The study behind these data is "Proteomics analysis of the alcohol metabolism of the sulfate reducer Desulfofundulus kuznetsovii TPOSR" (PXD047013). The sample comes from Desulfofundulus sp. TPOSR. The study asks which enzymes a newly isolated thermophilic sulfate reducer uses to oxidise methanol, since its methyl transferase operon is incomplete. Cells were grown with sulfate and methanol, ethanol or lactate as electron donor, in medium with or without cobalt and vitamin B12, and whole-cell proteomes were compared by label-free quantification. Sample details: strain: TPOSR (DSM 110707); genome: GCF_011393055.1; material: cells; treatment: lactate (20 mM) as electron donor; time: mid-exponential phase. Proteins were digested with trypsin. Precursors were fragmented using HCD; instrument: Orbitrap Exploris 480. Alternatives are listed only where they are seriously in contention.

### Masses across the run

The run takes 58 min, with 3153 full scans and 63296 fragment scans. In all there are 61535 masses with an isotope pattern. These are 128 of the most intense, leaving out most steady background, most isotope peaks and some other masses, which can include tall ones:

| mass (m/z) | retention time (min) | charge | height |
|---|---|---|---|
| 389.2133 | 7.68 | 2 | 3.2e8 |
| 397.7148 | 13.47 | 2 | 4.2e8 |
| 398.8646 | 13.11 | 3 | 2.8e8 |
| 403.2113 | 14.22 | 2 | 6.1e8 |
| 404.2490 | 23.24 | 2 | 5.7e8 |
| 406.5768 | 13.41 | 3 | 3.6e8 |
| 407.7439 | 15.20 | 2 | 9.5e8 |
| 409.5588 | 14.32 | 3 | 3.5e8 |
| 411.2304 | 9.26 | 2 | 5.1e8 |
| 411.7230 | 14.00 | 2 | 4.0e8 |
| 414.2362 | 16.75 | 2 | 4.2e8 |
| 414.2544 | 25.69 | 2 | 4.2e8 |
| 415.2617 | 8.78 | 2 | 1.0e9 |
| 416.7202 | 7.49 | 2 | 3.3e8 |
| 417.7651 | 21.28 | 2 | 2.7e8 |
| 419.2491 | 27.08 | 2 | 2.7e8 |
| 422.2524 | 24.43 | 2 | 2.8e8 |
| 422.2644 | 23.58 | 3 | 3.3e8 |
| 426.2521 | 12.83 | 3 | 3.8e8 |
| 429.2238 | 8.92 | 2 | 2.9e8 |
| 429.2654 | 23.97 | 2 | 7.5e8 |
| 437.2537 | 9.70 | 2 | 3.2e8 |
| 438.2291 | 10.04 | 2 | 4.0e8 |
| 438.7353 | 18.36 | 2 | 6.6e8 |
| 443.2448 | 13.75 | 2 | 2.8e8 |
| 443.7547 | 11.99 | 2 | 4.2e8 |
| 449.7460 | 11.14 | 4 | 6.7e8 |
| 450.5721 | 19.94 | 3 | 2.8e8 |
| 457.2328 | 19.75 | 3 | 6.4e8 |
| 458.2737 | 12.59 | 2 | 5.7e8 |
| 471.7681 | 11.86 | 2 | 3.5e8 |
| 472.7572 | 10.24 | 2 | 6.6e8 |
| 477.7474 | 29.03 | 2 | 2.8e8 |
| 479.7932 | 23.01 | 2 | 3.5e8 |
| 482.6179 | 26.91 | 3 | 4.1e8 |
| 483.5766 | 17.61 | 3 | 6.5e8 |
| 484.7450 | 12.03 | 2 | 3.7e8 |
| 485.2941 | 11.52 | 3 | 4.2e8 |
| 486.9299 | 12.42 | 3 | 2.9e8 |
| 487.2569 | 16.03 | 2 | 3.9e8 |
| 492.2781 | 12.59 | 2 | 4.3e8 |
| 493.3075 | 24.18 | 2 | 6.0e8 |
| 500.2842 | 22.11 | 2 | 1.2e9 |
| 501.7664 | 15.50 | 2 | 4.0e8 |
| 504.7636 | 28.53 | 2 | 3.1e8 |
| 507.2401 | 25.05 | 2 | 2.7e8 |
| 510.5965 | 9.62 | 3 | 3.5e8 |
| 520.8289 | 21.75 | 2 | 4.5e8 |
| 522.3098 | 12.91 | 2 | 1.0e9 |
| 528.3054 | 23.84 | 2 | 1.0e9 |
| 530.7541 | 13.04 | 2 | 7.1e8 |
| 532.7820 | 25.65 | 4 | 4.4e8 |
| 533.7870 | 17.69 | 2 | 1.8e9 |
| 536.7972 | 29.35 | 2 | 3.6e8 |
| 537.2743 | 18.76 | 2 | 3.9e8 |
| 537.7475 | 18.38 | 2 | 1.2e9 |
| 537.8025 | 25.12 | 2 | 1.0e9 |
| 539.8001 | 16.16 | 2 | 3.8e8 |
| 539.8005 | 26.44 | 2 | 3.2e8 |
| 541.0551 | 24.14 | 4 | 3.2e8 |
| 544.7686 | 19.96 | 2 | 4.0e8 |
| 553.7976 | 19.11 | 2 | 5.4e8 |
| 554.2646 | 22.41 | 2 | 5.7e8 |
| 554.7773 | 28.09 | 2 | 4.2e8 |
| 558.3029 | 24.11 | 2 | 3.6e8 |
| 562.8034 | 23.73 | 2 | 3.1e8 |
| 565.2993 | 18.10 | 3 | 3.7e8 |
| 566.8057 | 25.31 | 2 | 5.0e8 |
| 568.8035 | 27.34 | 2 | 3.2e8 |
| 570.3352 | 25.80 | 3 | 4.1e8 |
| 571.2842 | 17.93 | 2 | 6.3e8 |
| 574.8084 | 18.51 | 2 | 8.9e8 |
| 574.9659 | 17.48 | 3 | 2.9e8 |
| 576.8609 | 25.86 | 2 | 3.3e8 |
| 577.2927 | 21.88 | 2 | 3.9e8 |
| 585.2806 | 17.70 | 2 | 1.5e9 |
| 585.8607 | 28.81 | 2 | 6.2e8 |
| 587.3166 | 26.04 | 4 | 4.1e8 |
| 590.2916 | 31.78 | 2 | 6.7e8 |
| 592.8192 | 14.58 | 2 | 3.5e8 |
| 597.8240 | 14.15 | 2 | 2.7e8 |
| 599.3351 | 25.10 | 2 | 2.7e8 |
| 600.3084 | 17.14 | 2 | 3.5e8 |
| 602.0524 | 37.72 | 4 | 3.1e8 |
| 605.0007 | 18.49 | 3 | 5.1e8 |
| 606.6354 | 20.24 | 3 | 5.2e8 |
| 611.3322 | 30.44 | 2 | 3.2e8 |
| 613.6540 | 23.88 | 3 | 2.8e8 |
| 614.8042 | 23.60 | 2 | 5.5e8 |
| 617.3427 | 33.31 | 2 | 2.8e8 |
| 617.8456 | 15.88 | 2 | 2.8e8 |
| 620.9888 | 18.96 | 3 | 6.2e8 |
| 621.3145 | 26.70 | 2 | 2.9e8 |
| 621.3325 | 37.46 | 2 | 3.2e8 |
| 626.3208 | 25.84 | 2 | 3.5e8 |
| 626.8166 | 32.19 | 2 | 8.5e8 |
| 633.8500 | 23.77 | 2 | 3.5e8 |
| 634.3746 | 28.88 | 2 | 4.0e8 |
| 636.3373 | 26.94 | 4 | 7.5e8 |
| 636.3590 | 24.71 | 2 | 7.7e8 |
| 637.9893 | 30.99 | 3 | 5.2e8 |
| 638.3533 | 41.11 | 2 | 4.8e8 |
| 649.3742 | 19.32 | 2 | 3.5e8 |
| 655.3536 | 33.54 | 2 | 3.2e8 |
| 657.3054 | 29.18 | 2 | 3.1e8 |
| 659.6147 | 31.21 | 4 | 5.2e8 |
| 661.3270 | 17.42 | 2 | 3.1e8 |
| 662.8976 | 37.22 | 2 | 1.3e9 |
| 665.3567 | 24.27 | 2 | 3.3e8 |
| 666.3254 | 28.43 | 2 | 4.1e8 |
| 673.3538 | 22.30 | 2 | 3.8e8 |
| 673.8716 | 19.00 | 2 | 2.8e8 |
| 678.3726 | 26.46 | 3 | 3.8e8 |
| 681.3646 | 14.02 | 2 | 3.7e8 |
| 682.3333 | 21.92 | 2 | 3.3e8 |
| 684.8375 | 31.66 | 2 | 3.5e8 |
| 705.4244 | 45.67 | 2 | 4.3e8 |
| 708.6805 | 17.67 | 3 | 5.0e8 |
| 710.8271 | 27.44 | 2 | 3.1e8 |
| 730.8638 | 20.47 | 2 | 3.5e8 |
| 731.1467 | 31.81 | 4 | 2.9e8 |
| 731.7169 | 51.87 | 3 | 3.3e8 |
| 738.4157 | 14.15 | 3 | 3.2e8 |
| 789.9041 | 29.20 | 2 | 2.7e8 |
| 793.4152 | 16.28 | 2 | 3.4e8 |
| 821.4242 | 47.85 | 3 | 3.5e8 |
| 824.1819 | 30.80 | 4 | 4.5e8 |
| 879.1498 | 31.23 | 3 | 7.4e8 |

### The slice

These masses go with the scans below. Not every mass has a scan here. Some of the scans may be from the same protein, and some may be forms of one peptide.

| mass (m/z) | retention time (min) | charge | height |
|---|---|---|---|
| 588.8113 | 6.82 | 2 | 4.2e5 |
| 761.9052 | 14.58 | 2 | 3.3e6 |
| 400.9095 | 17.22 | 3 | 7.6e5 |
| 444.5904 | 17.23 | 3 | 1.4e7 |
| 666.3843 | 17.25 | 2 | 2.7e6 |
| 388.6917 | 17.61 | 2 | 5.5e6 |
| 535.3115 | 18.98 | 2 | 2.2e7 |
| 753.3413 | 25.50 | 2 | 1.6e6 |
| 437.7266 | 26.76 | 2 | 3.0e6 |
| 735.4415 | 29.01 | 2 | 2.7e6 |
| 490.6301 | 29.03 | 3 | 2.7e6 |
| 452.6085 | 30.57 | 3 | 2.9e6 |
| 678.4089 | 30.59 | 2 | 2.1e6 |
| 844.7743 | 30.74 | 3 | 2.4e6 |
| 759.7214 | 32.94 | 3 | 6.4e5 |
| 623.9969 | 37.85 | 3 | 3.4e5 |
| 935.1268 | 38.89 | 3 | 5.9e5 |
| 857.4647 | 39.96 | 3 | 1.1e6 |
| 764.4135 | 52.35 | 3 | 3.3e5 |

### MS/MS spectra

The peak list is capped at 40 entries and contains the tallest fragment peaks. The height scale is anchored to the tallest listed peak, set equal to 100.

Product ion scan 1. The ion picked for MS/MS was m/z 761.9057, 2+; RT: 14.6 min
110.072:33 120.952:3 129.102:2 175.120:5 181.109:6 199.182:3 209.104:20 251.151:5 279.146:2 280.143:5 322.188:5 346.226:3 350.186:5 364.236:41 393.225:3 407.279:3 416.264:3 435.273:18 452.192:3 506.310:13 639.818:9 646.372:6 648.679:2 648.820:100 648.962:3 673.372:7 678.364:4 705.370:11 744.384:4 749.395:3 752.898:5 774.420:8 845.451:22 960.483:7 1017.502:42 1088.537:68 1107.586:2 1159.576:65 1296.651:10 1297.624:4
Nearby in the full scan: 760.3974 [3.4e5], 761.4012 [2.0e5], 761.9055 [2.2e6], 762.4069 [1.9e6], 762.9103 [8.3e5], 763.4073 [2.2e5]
Putative peptide: ILHAAGDATGAEIQR (99%)
Matched peaks: imm. H (110.072) | y1 (175.120) | int(HA-CO) (181.109) | a2 (199.182) | int(HA) (209.104) | int(LH) (251.151) | int(HAA) (280.143) | int(LHA) (322.188) | b3-H2O (346.226) | b3 (364.236) | int(LHAA) (393.225) | a4 (407.279) | y3 (416.264) | b4 (435.273) | b5 (506.310) | y13-H2O^2+ (639.818) | y13^2+ (648.820) | y6 (673.372) | b7 (678.364) | y14^2+ (705.370) | b8 (749.395) | precursor-H2O^2+ (752.898) | y7 (774.420) | y8 (845.451) | y9 (960.483) | y10 (1017.502) | y11 (1088.537) | y12 (1159.576) | y13 (1296.651)

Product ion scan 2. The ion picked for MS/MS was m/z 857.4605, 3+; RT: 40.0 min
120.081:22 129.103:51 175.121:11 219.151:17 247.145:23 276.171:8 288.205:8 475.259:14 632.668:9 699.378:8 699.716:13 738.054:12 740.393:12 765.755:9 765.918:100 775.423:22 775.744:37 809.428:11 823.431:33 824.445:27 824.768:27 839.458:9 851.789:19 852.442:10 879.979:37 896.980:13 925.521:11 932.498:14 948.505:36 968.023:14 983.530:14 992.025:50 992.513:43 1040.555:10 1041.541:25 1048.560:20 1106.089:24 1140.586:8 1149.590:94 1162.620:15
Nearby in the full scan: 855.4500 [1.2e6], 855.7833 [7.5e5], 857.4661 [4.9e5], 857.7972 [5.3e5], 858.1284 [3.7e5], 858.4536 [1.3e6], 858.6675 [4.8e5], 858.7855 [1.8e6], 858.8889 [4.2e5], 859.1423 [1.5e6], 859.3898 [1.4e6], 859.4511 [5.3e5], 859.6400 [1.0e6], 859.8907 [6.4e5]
Putative peptide: VFLDLSHLDPAMVQQRFPTISR (90%)
Matched peaks: imm. F (120.081) | y1 (175.121) | a2 (219.151) | b2 (247.145) | b4 (475.259) | y13^2+ (765.918) | y14^2+ (823.431) | y21^3+ (824.445) | precursor-NH3^3+ (851.789) | y15^2+ (879.979) | b8 (925.521) | y16^2+ (948.505) | y17^2+ (992.025) | b9 (1040.555) | y18^2+ (1048.560) | y19^2+ (1106.089) | y20^2+ (1162.620)

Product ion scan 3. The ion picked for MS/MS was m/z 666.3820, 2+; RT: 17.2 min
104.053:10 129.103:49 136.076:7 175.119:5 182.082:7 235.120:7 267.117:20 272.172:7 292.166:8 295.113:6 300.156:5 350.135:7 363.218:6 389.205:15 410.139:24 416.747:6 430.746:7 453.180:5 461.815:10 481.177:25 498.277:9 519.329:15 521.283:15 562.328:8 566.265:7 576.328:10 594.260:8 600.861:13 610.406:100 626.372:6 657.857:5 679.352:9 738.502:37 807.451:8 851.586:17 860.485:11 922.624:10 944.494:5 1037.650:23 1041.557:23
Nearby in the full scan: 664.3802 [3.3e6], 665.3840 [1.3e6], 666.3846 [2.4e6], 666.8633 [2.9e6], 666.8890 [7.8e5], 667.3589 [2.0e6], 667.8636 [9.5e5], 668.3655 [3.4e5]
Putative peptide: MYDALKPIKPR (99%)
Matched peaks: imm. M (104.053) | imm. Y (136.076) | y1 (175.119) | a2 (267.117) | y2 (272.172) | b2 (295.113) | int(DAL) (300.156) | int(YDA) (350.135) | b3 (410.139) | a4 (453.180) | y8^2+ (461.815) | b4 (481.177) | y9^2+ (519.329) | a5 (566.265) | b5 (594.260) | y10^2+ (600.861) | y5 (610.406) | y6 (738.502) | y7 (851.586) | y8 (922.624) | y9 (1037.650)

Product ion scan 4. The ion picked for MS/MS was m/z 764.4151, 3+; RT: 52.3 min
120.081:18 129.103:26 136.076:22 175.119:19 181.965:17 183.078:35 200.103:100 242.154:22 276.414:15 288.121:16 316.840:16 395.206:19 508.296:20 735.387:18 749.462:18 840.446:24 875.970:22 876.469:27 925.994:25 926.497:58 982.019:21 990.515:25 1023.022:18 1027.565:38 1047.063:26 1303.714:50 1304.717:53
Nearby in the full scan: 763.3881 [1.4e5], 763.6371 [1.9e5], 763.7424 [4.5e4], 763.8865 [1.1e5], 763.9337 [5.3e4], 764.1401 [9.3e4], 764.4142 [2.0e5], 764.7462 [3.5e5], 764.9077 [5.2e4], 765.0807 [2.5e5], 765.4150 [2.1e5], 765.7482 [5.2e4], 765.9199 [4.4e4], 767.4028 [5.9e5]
Putative peptide: AQLQTADFIYIYDKILGYR (90%)
Matched peaks: imm. F (120.081) | imm. Y (136.076) | y1 (175.119) | b2-NH3 (183.078) | b2 (200.103) | int(QL) (242.154) | int(TAD) (288.121) | y3 (395.206) | y4 (508.296) | y6 (749.462) | y15^2+ (925.994) | y8 (1027.565) | y10 (1303.714) | y10 isotope (1304.717)

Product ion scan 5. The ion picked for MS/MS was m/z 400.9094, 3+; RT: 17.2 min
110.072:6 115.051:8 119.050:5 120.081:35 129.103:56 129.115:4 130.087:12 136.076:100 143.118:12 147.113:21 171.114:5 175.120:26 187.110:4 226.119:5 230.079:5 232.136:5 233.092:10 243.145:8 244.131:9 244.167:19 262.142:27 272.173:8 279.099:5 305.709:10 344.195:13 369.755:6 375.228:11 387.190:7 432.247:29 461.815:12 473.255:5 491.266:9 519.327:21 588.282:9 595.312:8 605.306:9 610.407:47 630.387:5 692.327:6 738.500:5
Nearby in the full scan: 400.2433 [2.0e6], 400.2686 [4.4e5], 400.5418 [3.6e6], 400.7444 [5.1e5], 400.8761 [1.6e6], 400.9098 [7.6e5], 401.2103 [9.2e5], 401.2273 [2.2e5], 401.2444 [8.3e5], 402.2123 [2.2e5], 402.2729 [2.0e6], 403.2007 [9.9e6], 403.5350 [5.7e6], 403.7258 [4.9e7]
Relative to scan 3, this peptide measures about 131.04 Da lighter. Shared peaks include that scan's y1, y2, y5, y6, y8^2+ and y9^2+. Shifted by that mass: scan 3's b3 to 279.099 (b2 here).
Putative peptide: YDALKPIKPR (99%)
Matched peaks: imm. R (129.115) | imm. Y (136.076) | y1 (175.120) | y2 (272.173) | b2 (279.099) | y5^2+ (305.709) | y6^2+ (369.755) | y8^2+ (461.815) | y9^2+ (519.327) | y5 (610.407) | y6 (738.500)

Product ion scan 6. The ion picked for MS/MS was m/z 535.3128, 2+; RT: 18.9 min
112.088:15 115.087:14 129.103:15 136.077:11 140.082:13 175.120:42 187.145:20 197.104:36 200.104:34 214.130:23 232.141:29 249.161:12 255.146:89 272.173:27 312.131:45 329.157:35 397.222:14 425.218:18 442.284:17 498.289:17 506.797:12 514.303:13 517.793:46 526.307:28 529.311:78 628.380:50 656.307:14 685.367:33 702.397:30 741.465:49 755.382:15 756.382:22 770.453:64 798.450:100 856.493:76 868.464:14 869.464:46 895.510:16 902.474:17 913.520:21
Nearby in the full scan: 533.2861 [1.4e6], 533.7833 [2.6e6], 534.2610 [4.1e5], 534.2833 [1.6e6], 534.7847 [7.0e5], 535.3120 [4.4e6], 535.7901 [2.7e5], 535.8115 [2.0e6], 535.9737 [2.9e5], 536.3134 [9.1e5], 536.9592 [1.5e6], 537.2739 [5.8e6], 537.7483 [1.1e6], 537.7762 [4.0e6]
Putative peptide: GRDLVSGLPR (99%)
Matched peaks: imm. R-NH3 (112.088) | y1 (175.120) | b2-NH3 (197.104) | b2 (214.130) | y2-NH3 (255.146) | y2 (272.173) | b3-NH3 (312.131) | b3 (329.157) | b4-NH3 (425.218) | y4 (442.284) | y9-NH3^2+ (498.289) | y9^2+ (506.797) | precursor-H2O^2+ (526.307) | y5 (529.311) | y6 (628.380) | b7 (685.367) | y7 (741.465) | a8 (770.453) | b8 (798.450) | y8 (856.493) | b9 (895.510)

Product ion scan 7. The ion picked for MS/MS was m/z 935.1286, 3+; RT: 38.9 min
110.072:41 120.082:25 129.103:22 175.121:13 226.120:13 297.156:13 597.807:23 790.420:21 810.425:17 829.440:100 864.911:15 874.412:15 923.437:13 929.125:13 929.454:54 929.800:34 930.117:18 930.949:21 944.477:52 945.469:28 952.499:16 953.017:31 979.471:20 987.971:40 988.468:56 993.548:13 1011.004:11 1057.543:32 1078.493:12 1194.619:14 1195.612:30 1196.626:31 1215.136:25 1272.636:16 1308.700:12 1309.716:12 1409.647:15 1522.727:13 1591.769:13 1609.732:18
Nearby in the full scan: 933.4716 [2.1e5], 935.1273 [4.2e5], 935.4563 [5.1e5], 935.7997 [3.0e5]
Putative peptide: EMGSTASDRVFLDLSHLDPAMVQQR (90%)
Matched peaks: imm. H (110.072) | imm. F (120.082) | y1 (175.121) | y10^2+ (597.807) | y7 (829.440) | b16-H2O^2+ (864.911) | precursor-H2O^3+ (929.125) | precursor-NH3^3+ (929.454) | y8 (944.477) | b18-NH3^2+ (979.471) | b18^2+ (987.971) | b18^2+ isotope (988.468) | y9 (1057.543) | y10 (1194.619) | b13 (1409.647) | b14 (1522.727) | b15-H2O (1591.769) | b15 (1609.732)

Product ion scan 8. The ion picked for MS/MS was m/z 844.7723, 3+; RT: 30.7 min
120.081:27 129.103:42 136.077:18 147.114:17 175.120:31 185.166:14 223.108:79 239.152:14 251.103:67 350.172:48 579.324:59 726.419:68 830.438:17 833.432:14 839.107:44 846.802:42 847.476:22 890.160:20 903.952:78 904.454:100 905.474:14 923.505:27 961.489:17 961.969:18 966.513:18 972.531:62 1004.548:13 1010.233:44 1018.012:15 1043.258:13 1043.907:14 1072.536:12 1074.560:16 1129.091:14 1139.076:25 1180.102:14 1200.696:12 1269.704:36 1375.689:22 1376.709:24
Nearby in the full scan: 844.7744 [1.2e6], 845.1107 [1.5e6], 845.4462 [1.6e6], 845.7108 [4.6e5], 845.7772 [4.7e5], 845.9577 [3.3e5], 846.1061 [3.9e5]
Putative peptide: VRELIDMGAQFDRENGQLALTR (90%)
Matched peaks: imm. F (120.081) | y1 (175.120) | b2-NH3 (239.152) | y10^2+ (579.324) | b6 (726.419) | precursor-NH3^3+ (839.107) | y16^2+ (903.952) | y16^2+ isotope (904.454) | y18^2+ (1018.012) | b19^2+ (1072.536) | y19^2+ (1074.560) | b20^2+ (1129.091) | y20^2+ (1139.076) | b12 (1375.689)

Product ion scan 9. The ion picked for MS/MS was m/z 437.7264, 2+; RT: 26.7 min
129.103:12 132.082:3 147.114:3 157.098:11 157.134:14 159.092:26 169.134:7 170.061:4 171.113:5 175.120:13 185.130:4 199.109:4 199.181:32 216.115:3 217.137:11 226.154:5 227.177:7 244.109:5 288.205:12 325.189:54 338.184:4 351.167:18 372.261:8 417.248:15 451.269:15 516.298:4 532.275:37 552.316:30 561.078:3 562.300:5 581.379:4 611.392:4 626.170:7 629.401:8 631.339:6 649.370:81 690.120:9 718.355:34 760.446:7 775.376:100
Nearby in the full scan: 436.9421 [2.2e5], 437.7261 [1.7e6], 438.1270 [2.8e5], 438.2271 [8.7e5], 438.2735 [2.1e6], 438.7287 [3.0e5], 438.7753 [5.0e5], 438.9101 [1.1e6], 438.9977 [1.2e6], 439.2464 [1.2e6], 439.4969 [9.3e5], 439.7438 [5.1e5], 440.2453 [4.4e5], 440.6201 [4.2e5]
Putative peptide: no reliable match

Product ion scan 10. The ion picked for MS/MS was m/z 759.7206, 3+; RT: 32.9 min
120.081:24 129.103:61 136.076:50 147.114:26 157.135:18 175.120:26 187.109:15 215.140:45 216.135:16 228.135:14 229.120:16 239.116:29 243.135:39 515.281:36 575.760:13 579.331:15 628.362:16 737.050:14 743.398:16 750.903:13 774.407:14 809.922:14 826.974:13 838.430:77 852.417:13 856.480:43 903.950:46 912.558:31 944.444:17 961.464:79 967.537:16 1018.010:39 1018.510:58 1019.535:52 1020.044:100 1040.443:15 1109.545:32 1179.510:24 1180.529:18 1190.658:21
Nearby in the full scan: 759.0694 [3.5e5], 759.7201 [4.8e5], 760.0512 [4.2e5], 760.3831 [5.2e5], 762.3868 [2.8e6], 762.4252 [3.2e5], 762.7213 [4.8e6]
Relative to scan 8, the neutral mass is about 255.16 Da lighter. Shared peaks include that scan's y1, y10^2+, y16^2+ and y18^2+.
Putative peptide: ELIDMGAQFDRENGQLALTR (90%)
Matched peaks: imm. F (120.081) | y1 (175.120) | a2 (215.140) | b2 (243.135) | y10^2+ (579.331) | y13^2+ (774.407) | y14^2+ (809.922) | y15^2+ (838.430) | y16^2+ (903.950) | y17^2+ (961.464) | y18^2+ (1018.010) | y18^2+ isotope (1018.510)

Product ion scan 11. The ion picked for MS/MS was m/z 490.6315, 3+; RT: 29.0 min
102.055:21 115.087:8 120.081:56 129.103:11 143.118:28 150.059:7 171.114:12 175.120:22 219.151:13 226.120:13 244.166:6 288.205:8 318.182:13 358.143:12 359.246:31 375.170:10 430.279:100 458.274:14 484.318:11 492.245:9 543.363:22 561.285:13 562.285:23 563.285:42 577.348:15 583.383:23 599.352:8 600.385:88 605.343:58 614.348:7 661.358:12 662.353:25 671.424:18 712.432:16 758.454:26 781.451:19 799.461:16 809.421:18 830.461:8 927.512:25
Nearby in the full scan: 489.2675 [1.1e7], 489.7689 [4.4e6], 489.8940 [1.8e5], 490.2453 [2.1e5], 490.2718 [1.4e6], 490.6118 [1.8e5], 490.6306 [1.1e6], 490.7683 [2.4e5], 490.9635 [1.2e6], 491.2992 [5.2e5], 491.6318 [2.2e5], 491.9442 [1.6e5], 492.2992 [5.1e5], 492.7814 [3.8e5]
Putative peptide: KILEVESAGLAALR (99%)
Matched peaks: imm. E (102.055) | int(GL-CO) (143.118) | int(GL) (171.114) | y1 (175.120) | y2 (288.205) | y3 (359.246) | y4 (430.279) | b4 (484.318) | y5 (543.363) | b5 (583.383) | y6 (600.385) | y7 (671.424) | b6 (712.432) | y8 (758.454) | b7-H2O (781.451) | b7 (799.461) | b9 (927.512)

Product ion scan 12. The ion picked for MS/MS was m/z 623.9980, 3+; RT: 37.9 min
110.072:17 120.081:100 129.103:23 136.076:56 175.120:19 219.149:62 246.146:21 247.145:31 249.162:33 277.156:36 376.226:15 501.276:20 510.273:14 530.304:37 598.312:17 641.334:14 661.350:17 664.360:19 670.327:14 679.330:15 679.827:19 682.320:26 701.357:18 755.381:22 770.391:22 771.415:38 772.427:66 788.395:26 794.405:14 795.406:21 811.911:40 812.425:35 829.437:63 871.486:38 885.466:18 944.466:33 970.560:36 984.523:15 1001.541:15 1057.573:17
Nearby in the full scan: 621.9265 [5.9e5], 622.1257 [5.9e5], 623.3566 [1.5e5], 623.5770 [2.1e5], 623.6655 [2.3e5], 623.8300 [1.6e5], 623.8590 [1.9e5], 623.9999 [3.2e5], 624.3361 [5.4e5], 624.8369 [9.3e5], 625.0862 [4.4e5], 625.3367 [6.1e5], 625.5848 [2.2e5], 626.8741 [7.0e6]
Putative peptide: VFLDLSHLDPAMVQQR via the M+1 peak (99%)
Matched peaks: imm. H (110.072) | imm. F (120.081) | y1 (175.120) | a2 (219.149) | b2 (247.145) | y4 (530.304) | y11^2+ (641.334) | y5 (661.350) | b12^2+ (670.327) | y13^2+ (755.381) | b7-H2O (794.405) | b7-H2O isotope (795.406) | y14^2+ (811.911) | b7 (812.425) | y7 (829.437) | y15^2+ (885.466) | y8 (944.466)

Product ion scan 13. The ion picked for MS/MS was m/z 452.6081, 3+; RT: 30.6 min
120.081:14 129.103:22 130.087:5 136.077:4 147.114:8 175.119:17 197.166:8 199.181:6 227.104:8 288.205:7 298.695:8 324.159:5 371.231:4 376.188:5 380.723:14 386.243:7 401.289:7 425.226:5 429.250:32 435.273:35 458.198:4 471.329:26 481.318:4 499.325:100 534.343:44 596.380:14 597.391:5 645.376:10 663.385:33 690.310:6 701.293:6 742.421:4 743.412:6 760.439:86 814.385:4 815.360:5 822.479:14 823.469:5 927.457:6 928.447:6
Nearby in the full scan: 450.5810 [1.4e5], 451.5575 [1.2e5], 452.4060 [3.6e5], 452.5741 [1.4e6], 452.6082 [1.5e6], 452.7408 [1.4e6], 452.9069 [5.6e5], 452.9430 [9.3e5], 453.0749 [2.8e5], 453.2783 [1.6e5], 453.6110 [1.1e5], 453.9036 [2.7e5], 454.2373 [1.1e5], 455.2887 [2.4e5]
Putative peptide: KLSGLPPEVFLR (99%)
Matched peaks: imm. F (120.081) | y1 (175.119) | int(PE) (227.104) | y2 (288.205) | b6^2+ (298.695) | int(PPE) (324.159) | int(LSGL) (371.231) | int(EVF) (376.188) | y6^2+ (380.723) | b4 (386.243) | y7^2+ (429.250) | y3 (435.273) | a5 (471.329) | b5-H2O (481.318) | b5 (499.325) | y4 (534.343) | b6 (596.380) | y5-H2O (645.376) | y5 (663.385) | y6-H2O (742.421) | y6-NH3 (743.412) | y6 (760.439) | b8 (822.479)

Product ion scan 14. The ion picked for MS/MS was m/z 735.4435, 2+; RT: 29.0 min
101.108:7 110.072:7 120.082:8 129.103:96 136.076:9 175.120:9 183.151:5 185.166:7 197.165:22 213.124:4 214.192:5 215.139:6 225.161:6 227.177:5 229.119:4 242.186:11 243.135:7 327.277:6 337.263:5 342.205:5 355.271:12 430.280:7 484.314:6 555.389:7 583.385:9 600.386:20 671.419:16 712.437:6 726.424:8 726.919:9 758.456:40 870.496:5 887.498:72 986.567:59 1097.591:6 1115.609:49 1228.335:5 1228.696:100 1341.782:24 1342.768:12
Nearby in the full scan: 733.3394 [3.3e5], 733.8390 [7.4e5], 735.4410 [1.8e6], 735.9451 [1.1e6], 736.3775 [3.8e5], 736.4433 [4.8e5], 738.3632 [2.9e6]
The same neutral mass as scan 11, at another charge and at about the same time. Recurring here: scan 11's b4, b5, y1, y4, y6, y7 and y8.
Putative peptide: KILEVESAGLAALR (99%)
Matched peaks: a1 (101.108) | y1 (175.120) | a2 (214.192) | int(LE-CO) (215.139) | b2-NH3 (225.161) | int(IL) (227.177) | int(EV) (229.119) | b2 (242.186) | int(LE) (243.135) | a3 (327.277) | b3-H2O (337.263) | int(LEV) (342.205) | b3 (355.271) | y4 (430.280) | b4 (484.314) | a5 (555.389) | b5 (583.385) | y6 (600.386) | y7 (671.419) | y8 (758.456) | b8 (870.496) | y9 (887.498) | y10 (986.567) | y11-H2O (1097.591) | y11 (1115.609) | y12 (1228.696) | y13 (1341.782)

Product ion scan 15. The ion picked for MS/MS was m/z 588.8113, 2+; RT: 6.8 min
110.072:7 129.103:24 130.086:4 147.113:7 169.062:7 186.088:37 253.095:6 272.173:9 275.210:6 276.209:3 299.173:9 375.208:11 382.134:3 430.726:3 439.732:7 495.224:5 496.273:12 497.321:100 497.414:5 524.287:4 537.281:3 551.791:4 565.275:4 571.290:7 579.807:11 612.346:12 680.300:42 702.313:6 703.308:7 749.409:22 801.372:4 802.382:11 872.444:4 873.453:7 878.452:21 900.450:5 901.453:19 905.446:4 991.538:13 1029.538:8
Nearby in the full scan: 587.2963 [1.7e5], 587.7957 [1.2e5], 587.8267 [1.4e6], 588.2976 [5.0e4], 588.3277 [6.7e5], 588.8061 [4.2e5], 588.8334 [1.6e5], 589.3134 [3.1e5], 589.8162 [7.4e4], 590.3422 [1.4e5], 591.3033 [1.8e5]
Putative peptide: GQIEHDPKPR (99%)
Matched peaks: imm. H (110.072) | b2-NH3 (169.062) | b2 (186.088) | int(HD) (253.095) | y2 (272.173) | b3 (299.173) | y6^2+ (375.208) | y7-H2O^2+ (430.726) | y7^2+ (439.732) | int(IEHD) (495.224) | y8^2+ (496.273) | y4 (497.321) | a5 (537.281) | y9-NH3^2+ (551.791) | b5 (565.275) | precursor-H2O^2+ (579.807) | y5 (612.346) | b6 (680.300) | y6 (749.409) | y7 (878.452) | b8 (905.446) | y8 (991.538)

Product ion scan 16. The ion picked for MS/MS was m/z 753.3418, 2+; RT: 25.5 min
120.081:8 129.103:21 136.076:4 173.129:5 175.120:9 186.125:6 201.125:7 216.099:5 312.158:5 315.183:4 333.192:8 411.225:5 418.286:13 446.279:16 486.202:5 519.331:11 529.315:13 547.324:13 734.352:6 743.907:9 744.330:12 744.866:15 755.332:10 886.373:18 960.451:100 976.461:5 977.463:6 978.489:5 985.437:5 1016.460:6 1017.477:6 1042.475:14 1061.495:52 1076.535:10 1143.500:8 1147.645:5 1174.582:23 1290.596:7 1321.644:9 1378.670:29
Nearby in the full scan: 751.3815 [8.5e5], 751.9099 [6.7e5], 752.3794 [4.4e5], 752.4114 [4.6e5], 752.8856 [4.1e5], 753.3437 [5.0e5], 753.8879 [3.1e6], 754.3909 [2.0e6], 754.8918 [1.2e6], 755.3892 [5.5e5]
Putative peptide: QSFTGVMSGSDAYR (99%)
Matched peaks: imm. F (120.081) | imm. Y (136.076) | y1 (175.120) | b2 (216.099) | precursor-H2O^2+ (744.330) | y7 (755.332) | y8 (886.373) | y9 (985.437) | y10 (1042.475) | y11 (1143.500) | y12 (1290.596)

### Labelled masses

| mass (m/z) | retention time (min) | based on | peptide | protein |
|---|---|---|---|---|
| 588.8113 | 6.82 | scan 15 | GQIEHDPKPR | DNA phosphorothioation-dependent restriction protein DptH (A0A1M6E0T0) |
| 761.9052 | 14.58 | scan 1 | ILHAAGDATGAEIQR | L-aspartate oxidase (A0A1M6DZP8) |
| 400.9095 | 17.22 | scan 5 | YDALKPIKPR | Transcriptional regulator, GntR family (A0A1M6E072) |
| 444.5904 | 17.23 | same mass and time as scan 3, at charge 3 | MYDALKPIKPR | Transcriptional regulator, GntR family (A0A1M6E072) |
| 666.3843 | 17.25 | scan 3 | MYDALKPIKPR | Transcriptional regulator, GntR family (A0A1M6E072) |
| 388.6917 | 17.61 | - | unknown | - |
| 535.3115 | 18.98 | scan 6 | GRDLVSGLPR | mreB |
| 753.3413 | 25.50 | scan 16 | QSFTGVMSGSDAYR | DNA phosphorothioation-dependent restriction protein DptH (A0A1M6E0T0) |
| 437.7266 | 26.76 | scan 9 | unknown | - |
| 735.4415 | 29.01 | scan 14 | KILEVESAGLAALR | Transcriptional regulator, GntR family (A0A1M6E072) |
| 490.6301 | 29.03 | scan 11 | KILEVESAGLAALR | Transcriptional regulator, GntR family (A0A1M6E072) |
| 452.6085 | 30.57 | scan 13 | KLSGLPPEVFLR | DNA phosphorothioation-dependent restriction protein DptH (A0A1M6E0T0) |
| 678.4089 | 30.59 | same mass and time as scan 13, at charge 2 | KLSGLPPEVFLR | DNA phosphorothioation-dependent restriction protein DptH (A0A1M6E0T0) |
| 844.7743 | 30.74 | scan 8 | VRELIDMGAQFDRENGQLALTR | L-aspartate oxidase (A0A1M6DZP8) |
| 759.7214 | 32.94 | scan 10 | ELIDMGAQFDRENGQLALTR | L-aspartate oxidase (A0A1M6DZP8) |
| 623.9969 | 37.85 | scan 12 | VFLDLSHLDPAMVQQR via the M+1 peak | L-aspartate oxidase (A0A1M6DZP8) |
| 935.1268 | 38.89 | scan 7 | EMGSTASDRVFLDLSHLDPAMVQQR | L-aspartate oxidase (A0A1M6DZP8) |
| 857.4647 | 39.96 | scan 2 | VFLDLSHLDPAMVQQRFPTISR | L-aspartate oxidase (A0A1M6DZP8) |
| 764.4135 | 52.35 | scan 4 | AQLQTADFIYIYDKILGYR | DNA phosphorothioation-dependent restriction protein DptH (A0A1M6E0T0) |

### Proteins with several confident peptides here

- Scans 1, 2, 7, 8, 10 and 12: 6 peptides of L-aspartate oxidase (SAMN02745219_01075, A0A1M6DZP8, Desulfofundulus thermosubterraneus). These scans cover residues 105-126, 135-149 and 300-330 of its 526 residues.
- Scans 3, 5, 11 and 14: 3 peptides of Transcriptional regulator, GntR family (SAMN02745219_01077, A0A1M6E072, Desulfofundulus thermosubterraneus). These scans cover residues 1-11 and 107-120 of its 234 residues.
- Scans 4, 13, 15 and 16: 4 peptides of DNA phosphorothioation-dependent restriction protein DptH (SAMN02745219_01086, A0A1M6E0T0, Desulfofundulus thermosubterraneus). These scans cover residues 194-207, 306-324 and 328-349 of its 1336 residues.